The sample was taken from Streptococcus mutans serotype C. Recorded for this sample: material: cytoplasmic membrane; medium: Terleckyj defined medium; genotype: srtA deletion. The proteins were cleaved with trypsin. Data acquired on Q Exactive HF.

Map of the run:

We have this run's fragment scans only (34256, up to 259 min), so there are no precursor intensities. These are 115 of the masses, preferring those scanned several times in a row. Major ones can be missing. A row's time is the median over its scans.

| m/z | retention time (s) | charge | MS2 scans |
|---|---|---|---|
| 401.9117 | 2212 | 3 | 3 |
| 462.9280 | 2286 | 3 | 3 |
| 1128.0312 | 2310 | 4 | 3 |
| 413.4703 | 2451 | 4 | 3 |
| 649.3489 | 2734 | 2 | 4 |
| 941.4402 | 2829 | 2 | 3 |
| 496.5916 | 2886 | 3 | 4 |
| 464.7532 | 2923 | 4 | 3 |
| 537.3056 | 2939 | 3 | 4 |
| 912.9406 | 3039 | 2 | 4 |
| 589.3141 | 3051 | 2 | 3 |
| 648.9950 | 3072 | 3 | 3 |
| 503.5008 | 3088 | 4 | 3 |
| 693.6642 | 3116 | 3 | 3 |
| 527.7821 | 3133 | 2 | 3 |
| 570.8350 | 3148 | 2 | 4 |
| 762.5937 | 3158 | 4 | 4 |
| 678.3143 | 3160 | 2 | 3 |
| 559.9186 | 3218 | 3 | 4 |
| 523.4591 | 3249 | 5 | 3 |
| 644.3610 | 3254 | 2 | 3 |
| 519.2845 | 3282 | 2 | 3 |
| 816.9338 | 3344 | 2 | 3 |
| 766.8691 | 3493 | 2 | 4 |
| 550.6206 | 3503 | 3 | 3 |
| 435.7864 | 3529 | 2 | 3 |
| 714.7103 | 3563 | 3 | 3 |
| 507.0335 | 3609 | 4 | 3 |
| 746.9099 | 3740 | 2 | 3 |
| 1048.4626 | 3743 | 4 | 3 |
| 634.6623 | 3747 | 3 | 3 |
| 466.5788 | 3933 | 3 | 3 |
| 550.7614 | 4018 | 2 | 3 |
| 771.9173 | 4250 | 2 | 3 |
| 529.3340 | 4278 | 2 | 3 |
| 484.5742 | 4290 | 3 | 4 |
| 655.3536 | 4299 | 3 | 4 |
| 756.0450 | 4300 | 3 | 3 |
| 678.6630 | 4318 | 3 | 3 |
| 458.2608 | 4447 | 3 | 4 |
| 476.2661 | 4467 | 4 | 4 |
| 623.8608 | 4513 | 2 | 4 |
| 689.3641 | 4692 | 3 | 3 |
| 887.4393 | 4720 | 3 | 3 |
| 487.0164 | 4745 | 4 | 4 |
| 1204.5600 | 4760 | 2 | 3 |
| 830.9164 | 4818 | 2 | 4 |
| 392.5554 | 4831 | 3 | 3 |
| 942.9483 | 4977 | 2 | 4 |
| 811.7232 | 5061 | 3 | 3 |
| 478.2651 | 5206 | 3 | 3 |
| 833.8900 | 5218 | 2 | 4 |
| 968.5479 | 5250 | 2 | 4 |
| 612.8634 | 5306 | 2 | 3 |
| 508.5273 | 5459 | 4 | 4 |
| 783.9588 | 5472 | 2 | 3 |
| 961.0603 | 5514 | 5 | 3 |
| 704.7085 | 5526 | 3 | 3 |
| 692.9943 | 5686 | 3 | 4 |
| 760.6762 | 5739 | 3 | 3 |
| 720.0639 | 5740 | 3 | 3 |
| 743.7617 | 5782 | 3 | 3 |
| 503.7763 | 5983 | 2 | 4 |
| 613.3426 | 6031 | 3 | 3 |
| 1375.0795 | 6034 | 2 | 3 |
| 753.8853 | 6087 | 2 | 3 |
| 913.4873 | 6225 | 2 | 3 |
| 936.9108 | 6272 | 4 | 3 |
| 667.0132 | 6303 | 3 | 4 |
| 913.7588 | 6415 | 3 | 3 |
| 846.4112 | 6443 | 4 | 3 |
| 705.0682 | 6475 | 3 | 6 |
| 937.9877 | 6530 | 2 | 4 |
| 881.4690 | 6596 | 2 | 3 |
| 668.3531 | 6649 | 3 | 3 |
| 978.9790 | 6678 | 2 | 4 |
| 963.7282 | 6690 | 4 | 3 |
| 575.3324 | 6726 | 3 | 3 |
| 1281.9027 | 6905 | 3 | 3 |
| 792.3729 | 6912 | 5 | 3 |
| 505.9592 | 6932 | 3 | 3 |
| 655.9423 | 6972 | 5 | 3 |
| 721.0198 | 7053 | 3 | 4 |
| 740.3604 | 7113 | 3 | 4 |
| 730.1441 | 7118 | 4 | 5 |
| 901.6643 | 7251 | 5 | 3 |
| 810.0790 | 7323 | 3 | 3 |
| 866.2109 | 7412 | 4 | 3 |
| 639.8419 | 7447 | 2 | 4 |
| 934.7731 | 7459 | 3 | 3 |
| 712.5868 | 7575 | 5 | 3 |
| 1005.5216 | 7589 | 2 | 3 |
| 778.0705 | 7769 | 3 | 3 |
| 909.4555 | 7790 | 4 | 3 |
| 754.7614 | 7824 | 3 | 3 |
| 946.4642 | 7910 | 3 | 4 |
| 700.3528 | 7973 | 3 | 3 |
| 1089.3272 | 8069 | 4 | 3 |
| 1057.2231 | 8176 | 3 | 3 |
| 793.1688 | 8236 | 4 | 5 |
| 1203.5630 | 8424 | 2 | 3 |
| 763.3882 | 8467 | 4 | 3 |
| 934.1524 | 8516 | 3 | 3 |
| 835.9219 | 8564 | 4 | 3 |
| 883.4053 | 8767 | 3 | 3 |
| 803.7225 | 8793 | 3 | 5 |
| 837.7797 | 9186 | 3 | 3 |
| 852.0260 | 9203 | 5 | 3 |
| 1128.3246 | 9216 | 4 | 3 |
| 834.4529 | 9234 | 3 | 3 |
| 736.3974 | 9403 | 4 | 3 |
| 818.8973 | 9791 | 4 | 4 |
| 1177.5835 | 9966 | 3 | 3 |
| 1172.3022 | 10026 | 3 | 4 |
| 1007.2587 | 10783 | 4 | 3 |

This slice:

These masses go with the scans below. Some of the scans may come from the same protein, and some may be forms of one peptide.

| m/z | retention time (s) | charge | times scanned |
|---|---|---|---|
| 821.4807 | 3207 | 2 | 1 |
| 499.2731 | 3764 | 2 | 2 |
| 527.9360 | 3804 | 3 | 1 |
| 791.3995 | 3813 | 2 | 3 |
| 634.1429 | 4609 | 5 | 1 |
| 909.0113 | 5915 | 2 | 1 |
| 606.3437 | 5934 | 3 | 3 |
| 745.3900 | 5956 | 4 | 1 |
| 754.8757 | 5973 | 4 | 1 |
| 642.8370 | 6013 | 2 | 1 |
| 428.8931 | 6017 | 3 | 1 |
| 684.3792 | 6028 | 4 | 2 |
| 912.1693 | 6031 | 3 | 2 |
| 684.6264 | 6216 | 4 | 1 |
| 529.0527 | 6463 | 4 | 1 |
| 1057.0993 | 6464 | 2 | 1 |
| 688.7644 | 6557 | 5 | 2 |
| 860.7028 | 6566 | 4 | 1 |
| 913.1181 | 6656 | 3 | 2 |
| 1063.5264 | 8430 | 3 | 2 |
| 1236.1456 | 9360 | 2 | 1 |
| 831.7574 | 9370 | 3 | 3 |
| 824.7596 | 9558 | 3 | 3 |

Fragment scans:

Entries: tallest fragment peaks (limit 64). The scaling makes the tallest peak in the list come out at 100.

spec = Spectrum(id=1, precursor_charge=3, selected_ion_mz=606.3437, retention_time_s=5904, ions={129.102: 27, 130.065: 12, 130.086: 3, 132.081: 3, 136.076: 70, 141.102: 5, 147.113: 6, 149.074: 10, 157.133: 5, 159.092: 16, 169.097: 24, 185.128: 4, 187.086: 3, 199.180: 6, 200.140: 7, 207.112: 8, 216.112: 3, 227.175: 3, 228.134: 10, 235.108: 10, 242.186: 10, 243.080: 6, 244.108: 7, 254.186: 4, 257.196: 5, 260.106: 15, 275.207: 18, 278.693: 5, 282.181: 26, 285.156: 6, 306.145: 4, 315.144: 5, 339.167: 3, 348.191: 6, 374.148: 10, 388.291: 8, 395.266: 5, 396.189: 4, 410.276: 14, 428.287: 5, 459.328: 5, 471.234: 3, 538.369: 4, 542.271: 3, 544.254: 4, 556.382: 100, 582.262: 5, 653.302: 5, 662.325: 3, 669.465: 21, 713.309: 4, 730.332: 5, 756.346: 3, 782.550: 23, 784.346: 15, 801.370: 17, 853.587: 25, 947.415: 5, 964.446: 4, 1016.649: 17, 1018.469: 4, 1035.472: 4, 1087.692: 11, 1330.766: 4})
Best match: MQNLGWAYALIPAIKK
How sure: 0.99
Could also be: none
Protein: PTS mannose/fructose/sorbose transporter family subunit IID (IGS65_009085, A0AAX1K2R3)
Identified fragments: 129.102 is y1-H2O; 130.086 is y1-NH3; 136.076 is imm. Y; 141.102 is internal-PA-CO; 147.113 is y1; 157.133 is internal-AL-CO; 159.092 is imm. W; 169.097 is internal-PA; 185.128 is internal-AL; 199.180 is internal-LI-CO; 200.140 is internal-NL-CO; 207.112 is internal-AY-CO; 216.112 is internal-GW-CO; 227.175 is internal-LI; 228.134 is internal-NL; 235.108 is internal-AY; 242.186 is internal-IK; 243.080 is b2-NH3; 244.108 is internal-GW; 257.196 is y2-H2O; 260.106 is b2; 275.207 is y2; 278.693 is y5²⁺; 282.181 is internal-IPA; 285.156 is internal-NLG; 306.145 is internal-AYA; 315.144 is internal-GWA; 348.191 is internal-YAL; 374.148 is b3; 388.291 is y3; 395.266 is internal-ALIP; 410.276 is internal-PAIK; 459.328 is y4; 471.234 is internal-NLGW; 544.254 is b5; 556.382 is y5; 669.465 is y6; 713.309 is b6-NH3; 730.332 is b6; 782.550 is y7; 784.346 is b7-NH3; 801.370 is b7; 853.587 is y8; 947.415 is b8-NH3; 1016.649 is y9; 1035.472 is b9; 1087.692 is y10

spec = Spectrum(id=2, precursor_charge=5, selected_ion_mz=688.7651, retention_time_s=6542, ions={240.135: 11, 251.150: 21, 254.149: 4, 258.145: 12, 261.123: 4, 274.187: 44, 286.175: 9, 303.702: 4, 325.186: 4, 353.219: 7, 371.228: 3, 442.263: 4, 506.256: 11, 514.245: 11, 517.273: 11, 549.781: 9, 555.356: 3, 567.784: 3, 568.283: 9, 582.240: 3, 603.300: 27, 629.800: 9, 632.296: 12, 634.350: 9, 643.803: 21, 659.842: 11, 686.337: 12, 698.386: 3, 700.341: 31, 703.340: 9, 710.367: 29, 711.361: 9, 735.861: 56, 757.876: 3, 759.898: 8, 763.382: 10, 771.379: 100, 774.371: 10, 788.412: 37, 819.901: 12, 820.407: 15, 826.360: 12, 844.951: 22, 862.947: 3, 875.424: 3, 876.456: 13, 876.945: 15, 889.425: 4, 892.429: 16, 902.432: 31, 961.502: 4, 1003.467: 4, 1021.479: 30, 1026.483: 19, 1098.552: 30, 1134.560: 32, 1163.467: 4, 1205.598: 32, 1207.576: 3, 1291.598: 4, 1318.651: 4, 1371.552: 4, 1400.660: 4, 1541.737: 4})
Best match: HLEFFNTHPYIAAPILGVTLALEEEKSNGTK
How sure: 0.99
Could also be: none
Protein: PTS mannose/fructose/sorbose transporter family subunit IID (IGS65_009085, A0AAX1K2R3)
Identified fragments: 240.135 is internal-AAP; 251.150 is b2; 258.145 is internal-EK; 261.123 is internal-PY; 286.175 is internal-TLA; 353.219 is internal-IAAP; 371.228 is internal-LGVT; 506.256 is y5; 567.784 is y10²⁺; 603.300 is y11²⁺; 634.350 is y6; 643.803 is b10²⁺; 659.842 is y12²⁺; 700.341 is b11²⁺; 710.367 is y13²⁺; 735.861 is b12²⁺; 759.898 is y14²⁺; 763.382 is y7; 771.379 is b13²⁺; 788.412 is y15²⁺; 819.901 is b14²⁺; 820.407 is b14²⁺ iso1; 844.951 is y16²⁺; 875.424 is y8-NH3; 876.456 is b15²⁺; 889.425 is b7; 892.429 is y8; 961.502 is b17²⁺; 1003.467 is y9-H2O; 1021.479 is y9; 1026.483 is b8; 1098.552 is b30³⁺; 1134.560 is y10; 1205.598 is y11; 1541.737 is b13

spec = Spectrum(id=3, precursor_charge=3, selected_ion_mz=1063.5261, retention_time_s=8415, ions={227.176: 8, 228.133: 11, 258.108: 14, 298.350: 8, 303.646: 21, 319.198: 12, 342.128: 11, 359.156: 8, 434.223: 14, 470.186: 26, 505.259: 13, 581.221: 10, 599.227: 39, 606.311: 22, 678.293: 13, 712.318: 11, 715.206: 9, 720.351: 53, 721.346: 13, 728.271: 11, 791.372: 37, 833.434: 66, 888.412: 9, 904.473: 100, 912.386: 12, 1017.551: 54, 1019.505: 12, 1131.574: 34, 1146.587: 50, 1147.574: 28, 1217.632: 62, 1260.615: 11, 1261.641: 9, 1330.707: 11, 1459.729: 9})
Best match: LIFADC(cam)AINIEPDEQELAEIAINTADTAK
How sure: 0.99
Could also be: none
Protein: Phosphate acetyltransferase (pta, A0AAX1K515)
Identified fragments: 227.176 is b2; 228.133 is internal-IN; 258.108 is internal-EQ; 319.198 is y3; 342.128 is internal-EPD; 359.156 is internal-ADTA; 434.223 is y4; 470.186 is internal-PDEQ; 505.259 is y5; 599.227 is internal-PDEQE; 606.311 is y6; 720.351 is b6; 791.372 is b7; 833.434 is y8; 904.473 is b8; 1017.551 is y10; 1131.574 is b10; 1146.587 is y11; 1217.632 is y12; 1260.615 is b11; 1330.707 is y13

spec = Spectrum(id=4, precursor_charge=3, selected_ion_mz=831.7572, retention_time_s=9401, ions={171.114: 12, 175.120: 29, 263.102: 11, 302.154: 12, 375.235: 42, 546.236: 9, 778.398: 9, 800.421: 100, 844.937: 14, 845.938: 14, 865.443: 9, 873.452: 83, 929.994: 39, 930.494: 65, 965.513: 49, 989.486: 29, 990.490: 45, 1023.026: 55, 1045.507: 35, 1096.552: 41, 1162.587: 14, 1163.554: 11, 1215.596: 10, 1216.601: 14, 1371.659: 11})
Best match: not identified

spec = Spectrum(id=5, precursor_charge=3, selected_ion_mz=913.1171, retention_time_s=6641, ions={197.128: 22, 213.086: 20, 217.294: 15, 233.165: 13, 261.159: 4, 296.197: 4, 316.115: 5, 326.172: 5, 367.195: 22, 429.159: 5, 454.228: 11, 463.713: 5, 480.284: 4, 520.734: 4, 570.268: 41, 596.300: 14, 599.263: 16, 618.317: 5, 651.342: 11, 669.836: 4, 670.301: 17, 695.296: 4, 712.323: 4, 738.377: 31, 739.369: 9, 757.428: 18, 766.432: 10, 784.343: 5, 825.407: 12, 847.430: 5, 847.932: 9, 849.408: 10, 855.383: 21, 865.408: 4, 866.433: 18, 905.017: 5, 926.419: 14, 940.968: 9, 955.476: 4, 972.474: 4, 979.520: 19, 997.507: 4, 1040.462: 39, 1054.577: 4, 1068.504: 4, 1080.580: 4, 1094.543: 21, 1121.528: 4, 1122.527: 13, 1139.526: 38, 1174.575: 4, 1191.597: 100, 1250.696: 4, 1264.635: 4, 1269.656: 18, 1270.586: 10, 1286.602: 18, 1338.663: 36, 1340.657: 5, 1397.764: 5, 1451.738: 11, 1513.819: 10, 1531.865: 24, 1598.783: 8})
Best match: APESDVAGQANVFIFPDLQSGNIGYK
How sure: 0.95
Could also be: none
Protein: Phosphate acetyltransferase (pta, A0AAX1K515)
Identified fragments: 213.086 is internal-PD; 233.165 is internal-FI-CO; 261.159 is internal-FI; 326.172 is y6²⁺; 367.195 is y3; 429.159 is internal-PESD; 454.228 is internal-PDLQ; 480.284 is y4; 596.300 is y11²⁺; 599.263 is b6; 651.342 is y6; 669.836 is y12²⁺; 670.301 is b7; 738.377 is y7; 849.408 is y8-NH3; 855.383 is b9; 866.433 is y8; 926.419 is b10; 979.520 is y9; 997.507 is y18-NH3²⁺; 1040.462 is b11; 1094.543 is y10; 1121.528 is b12-H2O; 1139.526 is b12; 1174.575 is y11-NH3; 1191.597 is y11; 1286.602 is b13; 1338.663 is y12; 1451.738 is y13

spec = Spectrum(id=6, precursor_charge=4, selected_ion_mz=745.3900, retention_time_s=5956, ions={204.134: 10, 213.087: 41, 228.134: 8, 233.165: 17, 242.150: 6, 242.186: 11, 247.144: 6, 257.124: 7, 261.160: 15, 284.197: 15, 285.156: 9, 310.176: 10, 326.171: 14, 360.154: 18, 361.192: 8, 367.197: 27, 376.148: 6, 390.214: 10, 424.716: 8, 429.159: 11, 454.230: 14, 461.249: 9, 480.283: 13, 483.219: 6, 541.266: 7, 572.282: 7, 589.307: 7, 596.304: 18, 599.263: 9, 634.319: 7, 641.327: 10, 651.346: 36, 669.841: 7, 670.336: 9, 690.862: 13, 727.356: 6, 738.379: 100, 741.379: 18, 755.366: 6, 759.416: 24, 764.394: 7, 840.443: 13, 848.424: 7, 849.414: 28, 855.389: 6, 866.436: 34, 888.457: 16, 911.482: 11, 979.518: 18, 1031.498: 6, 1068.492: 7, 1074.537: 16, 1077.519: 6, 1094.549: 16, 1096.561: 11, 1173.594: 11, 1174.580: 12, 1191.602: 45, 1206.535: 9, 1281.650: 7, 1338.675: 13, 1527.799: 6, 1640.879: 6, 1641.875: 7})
Compared with scan 5, the neutral mass is about 241.20 Da heavier. Recurring here: scan 5's y7, y8, y9, y10, y11, y11²⁺, y12 and y12²⁺. Shifted by that mass: scan 5's b7 to 911.482 (b9 here), b9 to 1096.561 (b11 here), b11 to 1281.650 (b13 here), b13 to 1527.799 (b15 here).
Best match: IKAPESDVAGQANVFIFPDLQSGNIGYK
How sure: 0.99
Could also be: none
Protein: Phosphate acetyltransferase (pta, A0AAX1K515)
Identified fragments: 213.087 is internal-PD; 228.134 is internal-NI; 242.150 is internal-LQ; 242.186 is b2; 247.144 is internal-VF; 257.124 is internal-AGQ; 261.160 is b5-H2O²⁺; 285.156 is internal-ANV; 310.176 is y2; 326.171 is internal-PDL; 360.154 is internal-FPD; 367.197 is y3; 424.716 is y8-H2O²⁺; 429.159 is internal-PESD; 454.230 is internal-PDLQ; 480.283 is y4; 541.266 is internal-PDLQS; 596.304 is y11²⁺; 634.319 is y6-NH3; 641.327 is b13²⁺; 651.346 is y6; 669.841 is y12²⁺; 690.862 is b14²⁺; 738.379 is y7; 741.379 is b7; 764.394 is b15²⁺; 840.443 is b8; 848.424 is y8-H2O; 849.414 is y8-NH3; 866.436 is y8; 911.482 is b9; 979.518 is y9; 1077.519 is y10-NH3; 1094.549 is y10; 1096.561 is b11; 1173.594 is y11-H2O; 1174.580 is y11-NH3; 1191.602 is y11; 1281.650 is b13; 1338.675 is y12; 1527.799 is b15; 1640.879 is b16; 1641.875 is b16 iso1

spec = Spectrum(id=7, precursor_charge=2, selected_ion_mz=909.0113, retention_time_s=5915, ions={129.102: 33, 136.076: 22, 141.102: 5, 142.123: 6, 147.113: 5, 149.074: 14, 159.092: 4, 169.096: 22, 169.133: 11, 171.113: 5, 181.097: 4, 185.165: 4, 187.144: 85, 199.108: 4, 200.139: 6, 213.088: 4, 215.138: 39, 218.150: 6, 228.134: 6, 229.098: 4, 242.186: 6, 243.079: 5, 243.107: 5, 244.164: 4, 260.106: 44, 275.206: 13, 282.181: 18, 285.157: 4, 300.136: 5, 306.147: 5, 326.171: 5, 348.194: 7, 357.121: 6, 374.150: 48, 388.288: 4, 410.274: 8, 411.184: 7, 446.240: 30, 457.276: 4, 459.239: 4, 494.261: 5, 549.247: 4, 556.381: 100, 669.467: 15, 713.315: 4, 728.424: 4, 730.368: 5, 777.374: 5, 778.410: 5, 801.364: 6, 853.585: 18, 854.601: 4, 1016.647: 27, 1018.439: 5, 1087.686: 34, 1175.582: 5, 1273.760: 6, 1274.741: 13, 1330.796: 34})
Same neutral mass as scan 1, at another charge and at about the same time. The peaks in common include that scan's y1, y2, y3, y5, y6, y8, y9 and y10.
Best match: MQNLGWAYALIPAIKK
How sure: 0.99
Could also be: none
Protein: PTS mannose/fructose/sorbose transporter family subunit IID (IGS65_009085, A0AAX1K2R3)
Identified fragments: 129.102 is y1-H2O; 136.076 is imm. Y; 141.102 is internal-PA-CO; 147.113 is y1; 159.092 is imm. W; 169.096 is internal-PA; 171.113 is internal-LG; 200.139 is internal-NL-CO; 228.134 is internal-NL; 242.186 is internal-IK; 243.079 is b2-NH3; 243.107 is internal-QN; 260.106 is b2; 275.206 is y2; 282.181 is internal-IPA; 285.157 is internal-NLG; 306.147 is internal-AYA; 348.194 is internal-YAL; 357.121 is b3-NH3; 374.150 is b3; 388.288 is y3; 410.274 is internal-PAIK; 556.381 is y5; 669.467 is y6; 713.315 is b6-NH3; 801.364 is b7; 853.585 is y8; 1016.647 is y9; 1018.439 is b9-NH3; 1087.686 is y10; 1273.760 is y11; 1330.796 is y12

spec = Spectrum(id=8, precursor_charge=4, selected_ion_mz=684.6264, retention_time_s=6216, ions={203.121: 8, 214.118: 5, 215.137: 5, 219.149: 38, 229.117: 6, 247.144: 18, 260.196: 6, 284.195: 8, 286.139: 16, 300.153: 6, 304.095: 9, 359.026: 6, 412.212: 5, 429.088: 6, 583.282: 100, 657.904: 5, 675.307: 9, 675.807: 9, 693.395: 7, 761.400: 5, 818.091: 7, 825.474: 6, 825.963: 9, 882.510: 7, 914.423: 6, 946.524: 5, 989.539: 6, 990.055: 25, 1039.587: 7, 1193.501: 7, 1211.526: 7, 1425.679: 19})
Best match: LGLADGMVSGAIHSTADTVRPALQ(deam)IIK
How sure: 0.70
Could also be: none
Protein: Phosphate acetyltransferase (pta, A0AAX1K515), if the peptide is right
Identified fragments: 260.196 is y2; 284.195 is b3; 300.153 is internal-LAD; 304.095 is internal-DGM; 693.395 is y20³⁺; 818.091 is y24³⁺; 825.963 is y15²⁺; 882.510 is y16²⁺; 946.524 is y18²⁺; 990.055 is y19²⁺; 1039.587 is y20²⁺

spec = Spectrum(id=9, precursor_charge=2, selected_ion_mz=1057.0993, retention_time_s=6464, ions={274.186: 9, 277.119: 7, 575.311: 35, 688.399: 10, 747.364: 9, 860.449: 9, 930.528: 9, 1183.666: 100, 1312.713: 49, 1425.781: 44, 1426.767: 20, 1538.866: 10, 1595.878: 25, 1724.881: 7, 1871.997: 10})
Best match: LKFEGLIEPIILGDATEVR
How sure: 0.99
Could also be: none
Protein: Phosphate acetyltransferase (pta, A0AAX1K515)
Identified fragments: 274.186 is y2; 277.119 is internal-FE; 575.311 is b5; 688.399 is b6; 747.364 is y7; 860.449 is y8; 930.528 is b8; 1183.666 is y11; 1312.713 is y12; 1425.781 is y13; 1538.866 is b14; 1595.878 is y15; 1871.997 is y17

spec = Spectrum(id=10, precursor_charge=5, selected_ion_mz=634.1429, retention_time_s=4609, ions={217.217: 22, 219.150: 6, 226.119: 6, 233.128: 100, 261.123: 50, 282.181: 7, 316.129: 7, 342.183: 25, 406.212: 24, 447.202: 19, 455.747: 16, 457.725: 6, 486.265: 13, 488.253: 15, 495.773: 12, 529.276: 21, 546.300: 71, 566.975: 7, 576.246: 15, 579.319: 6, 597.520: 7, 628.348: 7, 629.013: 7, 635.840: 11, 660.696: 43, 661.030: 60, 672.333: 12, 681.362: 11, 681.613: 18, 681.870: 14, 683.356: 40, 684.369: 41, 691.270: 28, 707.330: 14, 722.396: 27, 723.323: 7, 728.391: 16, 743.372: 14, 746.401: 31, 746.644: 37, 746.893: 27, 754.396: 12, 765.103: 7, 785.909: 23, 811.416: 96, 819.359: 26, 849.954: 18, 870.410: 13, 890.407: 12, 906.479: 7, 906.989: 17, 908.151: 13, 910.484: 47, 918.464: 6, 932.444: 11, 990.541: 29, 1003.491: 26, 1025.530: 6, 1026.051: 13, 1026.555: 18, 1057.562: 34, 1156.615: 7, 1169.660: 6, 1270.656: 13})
Best match: not identified

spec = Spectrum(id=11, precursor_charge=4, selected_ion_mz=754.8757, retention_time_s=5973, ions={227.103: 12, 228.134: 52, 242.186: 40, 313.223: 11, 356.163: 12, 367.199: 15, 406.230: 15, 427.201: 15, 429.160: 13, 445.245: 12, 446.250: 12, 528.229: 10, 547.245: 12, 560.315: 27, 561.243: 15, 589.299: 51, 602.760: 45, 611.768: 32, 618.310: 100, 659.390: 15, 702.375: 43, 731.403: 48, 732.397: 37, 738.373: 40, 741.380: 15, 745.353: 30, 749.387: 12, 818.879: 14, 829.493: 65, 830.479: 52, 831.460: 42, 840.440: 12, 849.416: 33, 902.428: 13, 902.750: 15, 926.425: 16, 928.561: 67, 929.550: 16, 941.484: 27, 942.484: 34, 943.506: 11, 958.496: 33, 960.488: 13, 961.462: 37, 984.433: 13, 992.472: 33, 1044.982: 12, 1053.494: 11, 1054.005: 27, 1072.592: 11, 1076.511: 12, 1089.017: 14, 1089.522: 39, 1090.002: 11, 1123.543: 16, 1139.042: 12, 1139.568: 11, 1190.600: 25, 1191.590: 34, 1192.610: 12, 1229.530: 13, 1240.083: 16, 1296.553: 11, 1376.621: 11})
Best match: IKAPESDVAGQANVFIFPDLQSGNIGYK plus a calcium ion in place of two protons (+37.947 Da), site not determined
How sure: 0.40
Could also be: none
Protein: Phosphate acetyltransferase (pta, A0AAX1K515), if the peptide is right
Identified fragments: 242.186 is b2; 313.223 is b3; 367.199 is y3; 738.373 is y7; 741.380 is b7; 745.353 is y13²⁺; 818.879 is y14²⁺; 840.440 is b8; 849.416 is y8-NH3; 1044.982 is y19-NH3²⁺; 1053.494 is y19²⁺; 1054.005 is y19²⁺ iso1; 1089.017 is y20²⁺; 1229.530 is y11; 1376.621 is y12

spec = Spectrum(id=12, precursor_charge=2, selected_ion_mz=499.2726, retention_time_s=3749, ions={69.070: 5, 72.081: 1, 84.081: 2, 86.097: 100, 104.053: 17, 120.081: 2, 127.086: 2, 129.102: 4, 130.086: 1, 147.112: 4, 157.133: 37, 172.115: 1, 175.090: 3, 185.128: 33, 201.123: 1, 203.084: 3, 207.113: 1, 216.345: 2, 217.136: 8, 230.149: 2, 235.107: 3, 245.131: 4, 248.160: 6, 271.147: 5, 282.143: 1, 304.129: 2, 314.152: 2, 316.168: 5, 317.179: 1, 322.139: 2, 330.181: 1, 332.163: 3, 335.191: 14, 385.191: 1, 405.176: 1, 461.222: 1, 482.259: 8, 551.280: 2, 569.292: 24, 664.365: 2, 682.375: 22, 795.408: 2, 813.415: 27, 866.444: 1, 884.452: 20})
Best match: IAMLSFSTK
How sure: 0.99
Could also be: none
Protein: Phosphate acetyltransferase (pta, A0AAX1K515)
Identified fragments: 84.081 is imm. K-NH3; 86.097 is imm. L/I; 104.053 is imm. M; 120.081 is imm. F; 129.102 is y1-H2O; 130.086 is y1-NH3; 147.112 is y1; 157.133 is a2; 175.090 is internal-AM-CO; 185.128 is b2; 201.123 is internal-LS; 203.084 is internal-AM; 207.113 is internal-SF-CO; 217.136 is internal-ML-CO; 230.149 is y2-H2O; 235.107 is internal-SF; 245.131 is internal-ML; 248.160 is y2; 304.129 is internal-SFS-H2O; 314.152 is internal-MLS-H2O; 316.168 is b3; 317.179 is y3-H2O; 322.139 is internal-SFS; 332.163 is internal-MLS; 335.191 is y3; 482.259 is y4; 551.280 is y5-H2O; 569.292 is y5; 664.365 is y6-H2O; 682.375 is y6; 795.408 is y7-H2O; 813.415 is y7; 866.444 is y8-H2O; 884.452 is y8

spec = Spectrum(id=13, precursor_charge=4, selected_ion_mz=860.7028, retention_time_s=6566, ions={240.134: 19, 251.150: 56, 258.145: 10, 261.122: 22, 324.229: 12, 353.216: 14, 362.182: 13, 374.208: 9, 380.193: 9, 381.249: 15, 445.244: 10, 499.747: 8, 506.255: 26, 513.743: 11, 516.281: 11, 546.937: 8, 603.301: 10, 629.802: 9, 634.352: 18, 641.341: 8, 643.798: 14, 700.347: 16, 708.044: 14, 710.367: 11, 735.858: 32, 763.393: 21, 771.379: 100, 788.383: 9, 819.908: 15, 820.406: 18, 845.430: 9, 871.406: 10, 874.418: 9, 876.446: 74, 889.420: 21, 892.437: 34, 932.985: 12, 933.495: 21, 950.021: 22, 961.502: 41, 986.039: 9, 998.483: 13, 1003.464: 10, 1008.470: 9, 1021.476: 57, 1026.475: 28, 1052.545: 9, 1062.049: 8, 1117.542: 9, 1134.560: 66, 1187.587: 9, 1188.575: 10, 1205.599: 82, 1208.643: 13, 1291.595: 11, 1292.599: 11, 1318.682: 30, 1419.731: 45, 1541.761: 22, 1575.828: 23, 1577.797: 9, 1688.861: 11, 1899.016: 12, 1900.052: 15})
Same neutral mass as scan 2, at another charge and at about the same time. Recurring here: that scan's y6, y7, y8, y9, y10, y11, y11²⁺ and y13²⁺.
Best match: HLEFFNTHPYIAAPILGVTLALEEEKSNGTK
How sure: 0.99
Could also be: none
Protein: PTS mannose/fructose/sorbose transporter family subunit IID (IGS65_009085, A0AAX1K2R3)
Identified fragments: 240.134 is internal-AAP; 251.150 is b2; 258.145 is internal-EK; 261.122 is internal-PY; 324.229 is internal-PIL; 353.216 is internal-IAAP; 362.182 is b3-H2O; 374.208 is internal-PYI; 380.193 is b3; 381.249 is internal-PILG; 445.244 is internal-PYIA; 506.255 is y5; 513.743 is b8²⁺; 516.281 is internal-PYIAA; 546.937 is b14³⁺; 603.301 is y11²⁺; 634.352 is y6; 641.341 is b17³⁺; 643.798 is b10²⁺; 700.347 is b11²⁺; 708.044 is b19³⁺; 710.367 is y13²⁺; 735.858 is b12²⁺; 763.393 is y7; 771.379 is b13²⁺; 819.908 is b14²⁺; 820.406 is b14²⁺ iso1; 871.406 is b7-H2O; 874.418 is y8-H2O; 876.446 is b15²⁺; 889.420 is b7; 892.437 is y8; 932.985 is b16²⁺; 933.495 is b16²⁺ iso1; 950.021 is y18²⁺; 961.502 is b17²⁺; 998.483 is a8; 1003.464 is y9-H2O; 1008.470 is b8-H2O; 1021.476 is y9; 1026.475 is b8; 1052.545 is b19-H2O²⁺; 1117.542 is y10-NH3; 1134.560 is y10; 1187.587 is y11-H2O; 1188.575 is y11-NH3; 1205.599 is y11; 1318.682 is y12; 1419.731 is y13; 1541.761 is b13; 1575.828 is y15; 1899.016 is y18

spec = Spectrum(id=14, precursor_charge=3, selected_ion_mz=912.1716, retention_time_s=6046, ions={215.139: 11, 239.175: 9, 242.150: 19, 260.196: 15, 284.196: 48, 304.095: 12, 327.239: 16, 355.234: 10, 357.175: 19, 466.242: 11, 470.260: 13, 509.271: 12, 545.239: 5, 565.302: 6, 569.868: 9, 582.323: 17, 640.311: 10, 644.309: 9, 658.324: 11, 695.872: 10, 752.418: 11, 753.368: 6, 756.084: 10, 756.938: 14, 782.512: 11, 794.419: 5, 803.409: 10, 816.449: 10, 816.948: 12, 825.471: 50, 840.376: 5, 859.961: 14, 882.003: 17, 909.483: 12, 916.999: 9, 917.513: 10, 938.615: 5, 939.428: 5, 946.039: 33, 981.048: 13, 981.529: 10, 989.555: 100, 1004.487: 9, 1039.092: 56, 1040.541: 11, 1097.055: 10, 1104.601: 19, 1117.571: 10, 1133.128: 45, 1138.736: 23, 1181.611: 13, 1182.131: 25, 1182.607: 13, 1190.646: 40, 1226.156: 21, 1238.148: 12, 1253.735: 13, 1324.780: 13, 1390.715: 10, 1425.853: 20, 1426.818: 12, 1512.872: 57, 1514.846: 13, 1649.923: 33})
Best match: LGLADGMVSGAIHSTADTVRPALQIIK
How sure: 0.99
Could also be: none
Protein: Phosphate acetyltransferase (pta, A0AAX1K515)
Identified fragments: 242.150 is internal-LQ; 260.196 is y2; 284.196 is b3; 304.095 is internal-DGM; 327.239 is a4; 355.234 is b4; 357.175 is internal-GLAD; 470.260 is b5; 509.271 is b6-H2O; 569.868 is y10²⁺; 640.311 is b7-H2O; 658.324 is b7; 756.938 is y14²⁺; 782.512 is y7; 816.449 is y15-H2O²⁺; 816.948 is y15-NH3²⁺; 825.471 is y15²⁺; 882.003 is y16²⁺; 917.513 is y17²⁺; 938.615 is y8; 946.039 is y18²⁺; 981.048 is y19-NH3²⁺; 989.555 is y19²⁺; 1039.092 is y20²⁺; 1104.601 is y21²⁺; 1117.571 is b23²⁺; 1133.128 is y22²⁺; 1138.736 is y10; 1181.611 is b24²⁺; 1182.131 is y23-NH3²⁺; 1190.646 is y23²⁺; 1226.156 is y24²⁺; 1238.148 is b25²⁺; 1253.735 is y11; 1324.780 is y12; 1425.853 is y13; 1512.872 is y14; 1649.923 is y15

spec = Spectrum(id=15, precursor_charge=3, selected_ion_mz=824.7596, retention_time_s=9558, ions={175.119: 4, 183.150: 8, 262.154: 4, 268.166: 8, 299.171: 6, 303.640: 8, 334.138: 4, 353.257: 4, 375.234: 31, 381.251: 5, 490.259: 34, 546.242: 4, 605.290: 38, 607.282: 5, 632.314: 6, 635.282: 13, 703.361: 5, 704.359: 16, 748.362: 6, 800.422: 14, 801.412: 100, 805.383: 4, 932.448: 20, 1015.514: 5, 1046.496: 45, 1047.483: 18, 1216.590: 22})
Best match: LGMFDAIGPILQGLNMPVN(deam)DLSR
How sure: 0.99
Could also be: none
Protein: Phosphate acetyltransferase (pta, A0AAX1K515)
Identified fragments: 175.119 is y1; 262.154 is y2; 268.166 is internal-IGP; 299.171 is internal-LQG; 334.138 is internal-FDA; 375.234 is y3; 381.251 is internal-IGPI; 490.259 is y4; 546.242 is b5-H2O; 605.290 is y5; 635.282 is b6; 704.359 is y6; 748.362 is b7; 801.412 is y7; 805.383 is b8; 932.448 is y8; 1015.514 is b10; 1046.496 is y9; 1216.590 is y11

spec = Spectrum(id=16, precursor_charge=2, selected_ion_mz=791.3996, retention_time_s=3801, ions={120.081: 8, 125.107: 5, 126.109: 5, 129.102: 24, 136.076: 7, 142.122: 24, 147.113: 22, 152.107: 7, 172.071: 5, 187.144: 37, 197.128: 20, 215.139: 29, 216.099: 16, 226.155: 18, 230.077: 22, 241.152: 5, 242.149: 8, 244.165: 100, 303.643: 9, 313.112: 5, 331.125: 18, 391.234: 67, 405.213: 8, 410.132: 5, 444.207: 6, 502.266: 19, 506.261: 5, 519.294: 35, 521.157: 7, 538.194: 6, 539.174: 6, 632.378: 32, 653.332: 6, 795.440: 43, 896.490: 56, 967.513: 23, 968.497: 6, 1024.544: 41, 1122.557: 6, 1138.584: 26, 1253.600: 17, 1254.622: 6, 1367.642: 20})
Best match: LTNDNGATYIQFPK
How sure: 0.99
Could also be: none
Protein: PTS mannose/fructose/sorbose transporter family subunit IID (IGS65_009085, A0AAX1K2R3)
Identified fragments: 120.081 is imm. F; 129.102 is y1-H2O; 136.076 is imm. Y; 147.113 is y1; 172.071 is internal-NG; 187.144 is a2; 197.128 is b2-H2O; 215.139 is b2; 216.099 is internal-TN; 226.155 is y2-H2O; 230.077 is internal-ND; 242.149 is internal-IQ; 244.165 is y2; 313.112 is internal-TND-H2O; 331.125 is internal-TND; 391.234 is y3; 405.213 is internal-YIQ; 444.207 is b4; 502.266 is y4-NH3; 506.261 is internal-TYIQ; 519.294 is y4; 632.378 is y5; 795.440 is y6; 896.490 is y7; 967.513 is y8; 1024.544 is y9; 1138.584 is y10; 1253.600 is y11; 1367.642 is y12

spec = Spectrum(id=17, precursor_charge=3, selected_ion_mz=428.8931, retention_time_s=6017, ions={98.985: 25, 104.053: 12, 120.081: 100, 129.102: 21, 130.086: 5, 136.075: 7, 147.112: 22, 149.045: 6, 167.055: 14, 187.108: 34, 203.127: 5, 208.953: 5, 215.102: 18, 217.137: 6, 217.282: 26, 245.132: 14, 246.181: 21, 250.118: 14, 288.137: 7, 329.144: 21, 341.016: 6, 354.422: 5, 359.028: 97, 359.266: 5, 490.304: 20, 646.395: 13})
Best match: DVNYFGVMLVK
How sure: 0.99
Could also be: none
Protein: Phosphate acetyltransferase (pta, A0AAX1K515)
Identified fragments: 104.053 is imm. M; 120.081 is imm. F; 129.102 is y1-H2O; 130.086 is y1-NH3; 136.075 is imm. Y; 147.112 is y1; 187.108 is a2; 215.102 is b2; 217.137 is internal-ML-CO; 245.132 is internal-ML; 246.181 is y2; 288.137 is internal-GVM; 329.144 is b3; 359.266 is y3; 490.304 is y4; 646.395 is y6

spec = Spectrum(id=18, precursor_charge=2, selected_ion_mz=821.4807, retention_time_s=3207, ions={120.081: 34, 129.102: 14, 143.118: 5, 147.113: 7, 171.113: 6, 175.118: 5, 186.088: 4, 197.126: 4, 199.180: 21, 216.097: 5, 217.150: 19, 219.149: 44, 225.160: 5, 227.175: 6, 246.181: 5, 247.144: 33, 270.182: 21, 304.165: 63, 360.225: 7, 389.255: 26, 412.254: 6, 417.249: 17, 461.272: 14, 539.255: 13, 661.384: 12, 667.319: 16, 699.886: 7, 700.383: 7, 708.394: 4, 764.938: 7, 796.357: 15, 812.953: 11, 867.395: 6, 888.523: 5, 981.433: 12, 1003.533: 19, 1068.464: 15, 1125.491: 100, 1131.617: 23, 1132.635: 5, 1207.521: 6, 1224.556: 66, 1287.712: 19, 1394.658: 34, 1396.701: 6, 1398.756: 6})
Best match: ILQGVKDNLSLTNVK
How sure: 0.99
Could also be: none
Protein: PTS mannose/fructose/sorbose transporter family subunit IID (IGS65_009085, A0AAX1K2R3)
Identified fragments: 129.102 is y1-H2O; 147.113 is y1; 199.180 is a2; 227.175 is b2; 246.181 is y2; 360.225 is y3; 412.254 is b4; 461.272 is y4; 661.384 is y6; 699.886 is y13-NH3²⁺; 700.383 is y13-NH3²⁺ iso1; 708.394 is y13²⁺; 764.938 is y14²⁺; 812.953 is prec-NH3²⁺; 888.523 is y8; 1003.533 is y9; 1131.617 is y10; 1287.712 is y12; 1398.756 is y13-NH3
Likely co-fragmented peptide: FVGLVGSNAEQSYNR (2+, m/z 820.90): 175.118 is y1; 247.144 is b2; 304.165 is b3; 417.249 is b4; 539.255 is y4; 667.319 is y5; 796.357 is y6; 867.395 is y7; 981.433 is y8; 1068.464 is y9; 1125.491 is y10; 1224.556 is y11; 1394.658 is y13

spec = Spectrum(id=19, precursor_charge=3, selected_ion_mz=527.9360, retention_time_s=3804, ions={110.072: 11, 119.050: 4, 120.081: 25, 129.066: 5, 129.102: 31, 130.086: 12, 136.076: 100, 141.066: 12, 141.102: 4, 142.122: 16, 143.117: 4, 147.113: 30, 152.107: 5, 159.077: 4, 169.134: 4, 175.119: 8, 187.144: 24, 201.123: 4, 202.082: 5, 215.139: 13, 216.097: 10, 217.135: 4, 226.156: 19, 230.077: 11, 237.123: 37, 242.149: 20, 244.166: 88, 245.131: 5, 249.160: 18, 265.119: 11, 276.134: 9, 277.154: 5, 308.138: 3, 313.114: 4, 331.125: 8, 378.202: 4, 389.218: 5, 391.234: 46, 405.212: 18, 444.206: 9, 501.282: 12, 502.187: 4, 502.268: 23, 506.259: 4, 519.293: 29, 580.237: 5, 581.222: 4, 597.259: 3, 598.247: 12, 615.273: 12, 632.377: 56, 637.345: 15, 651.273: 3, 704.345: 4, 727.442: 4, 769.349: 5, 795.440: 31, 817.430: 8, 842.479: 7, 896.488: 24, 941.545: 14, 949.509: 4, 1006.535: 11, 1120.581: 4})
The same neutral mass as scan 16, in a different charge state and at about the same time. Recurring here: that scan's b4, y1, y2, y3, y4, y5, y6 and y7.
Best match: LTNDNGATYIQFPK
How sure: 0.99
Could also be: none
Protein: PTS mannose/fructose/sorbose transporter family subunit IID (IGS65_009085, A0AAX1K2R3)
Identified fragments: 120.081 is imm. F; 129.066 is internal-GA; 129.102 is y1-H2O; 130.086 is y1-NH3; 136.076 is imm. Y; 147.113 is y1; 187.144 is a2; 202.082 is internal-ND-CO; 215.139 is b2; 216.097 is internal-TN; 217.135 is internal-FP-CO; 226.156 is y2-H2O; 230.077 is internal-ND; 237.123 is internal-TY-CO; 242.149 is internal-IQ; 244.166 is y2; 245.131 is internal-FP; 249.160 is internal-YI-CO; 265.119 is internal-TY; 276.134 is internal-QF; 277.154 is internal-YI; 313.114 is internal-TND-H2O; 331.125 is internal-TND; 378.202 is internal-TYI; 389.218 is internal-IQF; 391.234 is y3; 405.212 is internal-YIQ; 444.206 is b4; 501.282 is y4-H2O; 502.268 is y4-NH3; 506.259 is internal-TYIQ; 519.293 is y4; 597.259 is b6-H2O; 598.247 is b6-NH3; 615.273 is b6; 632.377 is y5; 769.349 is b8-H2O; 795.440 is y6; 896.488 is y7; 949.509 is y8-H2O; 1006.535 is y9-H2O; 1120.581 is y10-H2O

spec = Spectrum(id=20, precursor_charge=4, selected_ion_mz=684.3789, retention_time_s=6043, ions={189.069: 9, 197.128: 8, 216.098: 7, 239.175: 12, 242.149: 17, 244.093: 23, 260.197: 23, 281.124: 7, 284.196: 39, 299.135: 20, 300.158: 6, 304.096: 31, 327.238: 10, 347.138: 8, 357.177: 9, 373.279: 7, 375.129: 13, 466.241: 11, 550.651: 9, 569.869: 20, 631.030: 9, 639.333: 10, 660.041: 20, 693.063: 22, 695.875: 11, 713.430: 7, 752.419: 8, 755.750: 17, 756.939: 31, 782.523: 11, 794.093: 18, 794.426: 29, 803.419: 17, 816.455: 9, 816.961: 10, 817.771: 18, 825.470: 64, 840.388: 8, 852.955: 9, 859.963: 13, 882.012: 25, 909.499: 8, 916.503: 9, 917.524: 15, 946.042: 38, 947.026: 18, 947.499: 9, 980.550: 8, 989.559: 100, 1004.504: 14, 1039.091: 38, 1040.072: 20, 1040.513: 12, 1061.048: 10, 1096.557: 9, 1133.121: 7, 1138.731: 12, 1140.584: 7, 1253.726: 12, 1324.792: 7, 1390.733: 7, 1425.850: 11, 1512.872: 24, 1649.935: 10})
The same neutral mass as scan 14, in a different charge state and at about the same time. Shared peaks include that scan's y15, y15²⁺, y16²⁺, y17²⁺, y18²⁺, y19²⁺, y20²⁺ and y22²⁺.
Best match: LGLADGMVSGAIHSTADTVRPALQIIK
How sure: 0.99
Could also be: none
Protein: Phosphate acetyltransferase (pta, A0AAX1K515)
Identified fragments: 189.069 is internal-GM; 216.098 is internal-SGA; 242.149 is internal-LQ; 244.093 is internal-ADG; 260.197 is y2; 284.196 is b3; 300.158 is internal-LAD; 304.096 is internal-DGM; 357.177 is internal-GLAD; 373.279 is y3; 550.651 is y15³⁺; 569.869 is y10²⁺; 631.030 is y18³⁺; 660.041 is y19³⁺; 693.063 is y20³⁺; 713.430 is y13²⁺; 755.750 is y22³⁺; 756.939 is y14²⁺; 794.093 is y23³⁺; 794.426 is y23³⁺ iso1; 816.961 is y15-NH3²⁺; 817.771 is y24³⁺; 825.470 is y15²⁺; 882.012 is y16²⁺; 917.524 is y17²⁺; 946.042 is y18²⁺; 980.550 is y19-H2O²⁺; 989.559 is y19²⁺; 1039.091 is y20²⁺; 1061.048 is b22²⁺; 1133.121 is y22²⁺; 1138.731 is y10; 1324.792 is y12; 1425.850 is y13; 1512.872 is y14; 1649.935 is y15

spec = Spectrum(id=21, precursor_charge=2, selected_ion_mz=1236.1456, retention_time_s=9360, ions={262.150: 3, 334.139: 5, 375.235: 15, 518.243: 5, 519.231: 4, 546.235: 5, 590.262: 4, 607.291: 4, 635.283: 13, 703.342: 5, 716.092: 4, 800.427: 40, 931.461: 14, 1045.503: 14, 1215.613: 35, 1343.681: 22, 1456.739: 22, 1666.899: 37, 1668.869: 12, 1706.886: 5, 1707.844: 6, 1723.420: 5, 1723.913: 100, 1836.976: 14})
Against scan 15, this peptide measures about 0.98 Da lighter. Recurring here: that scan's b6, y2 and y3. Moved by the same mass: that scan's y7 to 800.427, y8 to 931.461, y9 to 1045.503, y11 to 1215.613.
Best match: LGMFDAIGPILQGLNMPVNDLSR
How sure: 0.99
Could also be: none
Protein: Phosphate acetyltransferase (pta, A0AAX1K515)
Identified fragments: 262.150 is y2; 334.139 is internal-FDA; 375.235 is y3; 546.235 is b5-H2O; 607.291 is a6; 635.283 is b6; 800.427 is y7; 931.461 is y8; 1045.503 is y9; 1215.613 is y11; 1343.681 is y12; 1456.739 is y13; 1666.899 is y15; 1706.886 is y16-NH3; 1723.913 is y16; 1836.976 is y17

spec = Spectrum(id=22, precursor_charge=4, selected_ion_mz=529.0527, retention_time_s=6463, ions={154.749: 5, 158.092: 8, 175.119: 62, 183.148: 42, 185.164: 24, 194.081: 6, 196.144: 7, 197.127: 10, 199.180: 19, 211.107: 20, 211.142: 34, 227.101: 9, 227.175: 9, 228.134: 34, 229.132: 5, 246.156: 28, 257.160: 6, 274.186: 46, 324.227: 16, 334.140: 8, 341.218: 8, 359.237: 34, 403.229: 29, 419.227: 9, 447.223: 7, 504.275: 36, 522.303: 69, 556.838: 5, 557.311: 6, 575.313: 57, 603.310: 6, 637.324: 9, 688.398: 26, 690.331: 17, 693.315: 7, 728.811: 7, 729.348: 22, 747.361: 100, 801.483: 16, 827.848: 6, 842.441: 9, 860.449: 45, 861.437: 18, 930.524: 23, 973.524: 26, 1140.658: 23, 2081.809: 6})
The same neutral mass as scan 9, at another charge and at about the same time. The peaks in common include scan 9's b5, b6, b8, y2, y7 and y8.
Best match: LKFEGLIEPIILGDATEVR
How sure: 0.99
Could also be: none
Protein: Phosphate acetyltransferase (pta, A0AAX1K515)
Identified fragments: 158.092 is y1-NH3; 175.119 is y1; 183.148 is internal-PI-CO; 199.180 is internal-LI-CO; 211.142 is internal-PI; 227.101 is internal-EP; 227.175 is internal-LI; 257.160 is y2-NH3; 274.186 is y2; 324.227 is internal-PII; 334.140 is internal-FEG; 403.229 is y3; 447.223 is internal-FEGL; 504.275 is y4; 557.311 is b5-H2O; 575.313 is b5; 688.398 is b6; 690.331 is y6; 729.348 is y7-H2O; 747.361 is y7; 801.483 is b7; 842.441 is y8-H2O; 860.449 is y8; 930.524 is b8; 973.524 is y9; 1140.658 is b10

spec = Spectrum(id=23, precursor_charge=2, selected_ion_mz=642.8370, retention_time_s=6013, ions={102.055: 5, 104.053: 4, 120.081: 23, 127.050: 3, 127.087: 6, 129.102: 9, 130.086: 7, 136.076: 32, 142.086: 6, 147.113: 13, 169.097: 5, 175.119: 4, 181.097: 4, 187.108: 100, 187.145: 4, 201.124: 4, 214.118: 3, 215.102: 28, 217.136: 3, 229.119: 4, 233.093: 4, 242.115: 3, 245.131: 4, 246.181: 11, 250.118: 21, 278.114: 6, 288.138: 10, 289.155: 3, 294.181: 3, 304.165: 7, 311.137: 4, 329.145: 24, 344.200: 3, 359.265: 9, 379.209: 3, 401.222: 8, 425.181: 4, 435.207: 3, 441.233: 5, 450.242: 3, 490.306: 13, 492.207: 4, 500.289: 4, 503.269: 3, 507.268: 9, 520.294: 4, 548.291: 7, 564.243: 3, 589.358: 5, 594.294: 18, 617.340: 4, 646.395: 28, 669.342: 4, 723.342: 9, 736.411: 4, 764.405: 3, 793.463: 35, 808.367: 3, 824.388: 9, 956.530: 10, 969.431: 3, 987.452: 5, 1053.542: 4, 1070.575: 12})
The same neutral mass as scan 17, in a different charge state and at about the same time. Shared peaks include scan 17's b2, b3, y1, y2, y3, y4 and y6.
Best match: DVNYFGVMLVK
How sure: 0.99
Could also be: none
Protein: Phosphate acetyltransferase (pta, A0AAX1K515)
Identified fragments: 104.053 is imm. M; 120.081 is imm. F; 129.102 is y1-H2O; 130.086 is y1-NH3; 136.076 is imm. Y; 147.113 is y1; 187.108 is a2; 214.118 is internal-VN; 215.102 is b2; 217.136 is internal-ML-CO; 245.131 is internal-ML; 246.181 is y2; 250.118 is internal-NY-CO; 278.114 is internal-NY; 288.138 is internal-GVM; 304.165 is internal-FGV; 311.137 is b3-H2O; 329.145 is b3; 344.200 is internal-VML; 359.265 is y3; 401.222 is internal-GVML; 425.181 is internal-NYF; 435.207 is internal-FGVM; 490.306 is y4; 492.207 is b4; 646.395 is y6; 793.463 is y7; 956.530 is y8; 1053.542 is y9-NH3; 1070.575 is y9
Likely co-fragmented peptide: GNPTLEVEVYTESGAFGR (3+, m/z 642.64): 175.119 is y1; 379.209 is y3; 450.242 is y4; 507.268 is y5; 723.342 is y7; 824.388 is y8; 987.452 is y9

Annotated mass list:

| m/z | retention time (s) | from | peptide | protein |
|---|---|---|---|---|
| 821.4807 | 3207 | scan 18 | ILQGVKDNLSLTNVK | PTS mannose/fructose/sorbose transporter family subunit IID (A0AAX1K2R3) |
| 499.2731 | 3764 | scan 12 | IAMLSFSTK | pta |
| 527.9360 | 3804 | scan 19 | LTNDNGATYIQFPK | PTS mannose/fructose/sorbose transporter family subunit IID (A0AAX1K2R3) |
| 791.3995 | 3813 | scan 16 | LTNDNGATYIQFPK | PTS mannose/fructose/sorbose transporter family subunit IID (A0AAX1K2R3) |
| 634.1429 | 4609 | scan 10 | not assigned | - |
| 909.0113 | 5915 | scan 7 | MQNLGWAYALIPAIKK | PTS mannose/fructose/sorbose transporter family subunit IID (A0AAX1K2R3) |
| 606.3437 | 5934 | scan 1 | MQNLGWAYALIPAIKK | PTS mannose/fructose/sorbose transporter family subunit IID (A0AAX1K2R3) |
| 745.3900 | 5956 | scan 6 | IKAPESDVAGQANVFIFPDLQSGNIGYK | pta |
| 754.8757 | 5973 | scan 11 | IKAPESDVAGQANVFIFPDLQSGNIGYK and a calcium ion in place of two protons (+37.947 Da), position not fixed by the fragments (only a guess) | pta, if the peptide is right |
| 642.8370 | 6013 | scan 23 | DVNYFGVMLVK | pta |
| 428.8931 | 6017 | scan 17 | DVNYFGVMLVK | pta |
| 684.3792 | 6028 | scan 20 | LGLADGMVSGAIHSTADTVRPALQIIK | pta |
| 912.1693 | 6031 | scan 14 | LGLADGMVSGAIHSTADTVRPALQIIK | pta |
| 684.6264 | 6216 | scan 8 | LGLADGMVSGAIHSTADTVRPALQ(deam)IIK (uncertain) | pta, if the peptide is right |
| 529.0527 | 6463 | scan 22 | LKFEGLIEPIILGDATEVR | pta |
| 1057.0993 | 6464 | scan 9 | LKFEGLIEPIILGDATEVR | pta |
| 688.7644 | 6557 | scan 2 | HLEFFNTHPYIAAPILGVTLALEEEKSNGTK | PTS mannose/fructose/sorbose transporter family subunit IID (A0AAX1K2R3) |
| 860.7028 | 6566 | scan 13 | HLEFFNTHPYIAAPILGVTLALEEEKSNGTK | PTS mannose/fructose/sorbose transporter family subunit IID (A0AAX1K2R3) |
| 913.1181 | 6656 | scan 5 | APESDVAGQANVFIFPDLQSGNIGYK | pta |
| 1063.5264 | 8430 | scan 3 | LIFADC(cam)AINIEPDEQELAEIAINTADTAK | pta |
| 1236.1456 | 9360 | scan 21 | LGMFDAIGPILQGLNMPVNDLSR | pta |
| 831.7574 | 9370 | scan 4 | not assigned | - |
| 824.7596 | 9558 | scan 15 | LGMFDAIGPILQGLNMPVN(deam)DLSR | pta |

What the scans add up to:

- Scans 1, 2, 7, 13, 16, 18 and 19: 4 peptides of PTS mannose/fructose/sorbose transporter family subunit IID (IGS65_009085, A0AAX1K2R3). These scans cover residues 31-46, 61-91, 214-227 and 240-254 of its 308 residues.
- Scans 3, 5, 6, 9, 12, 14, 15, 17, 20, 21, 22 and 23: 8 peptides of Phosphate acetyltransferase (pta, A0AAX1K515). These scans cover residues 38-56, 106-143, 166-194, 202-210, 254-281 and 286-308 of its 331 residues. Scans 8 and 11 may belong here too.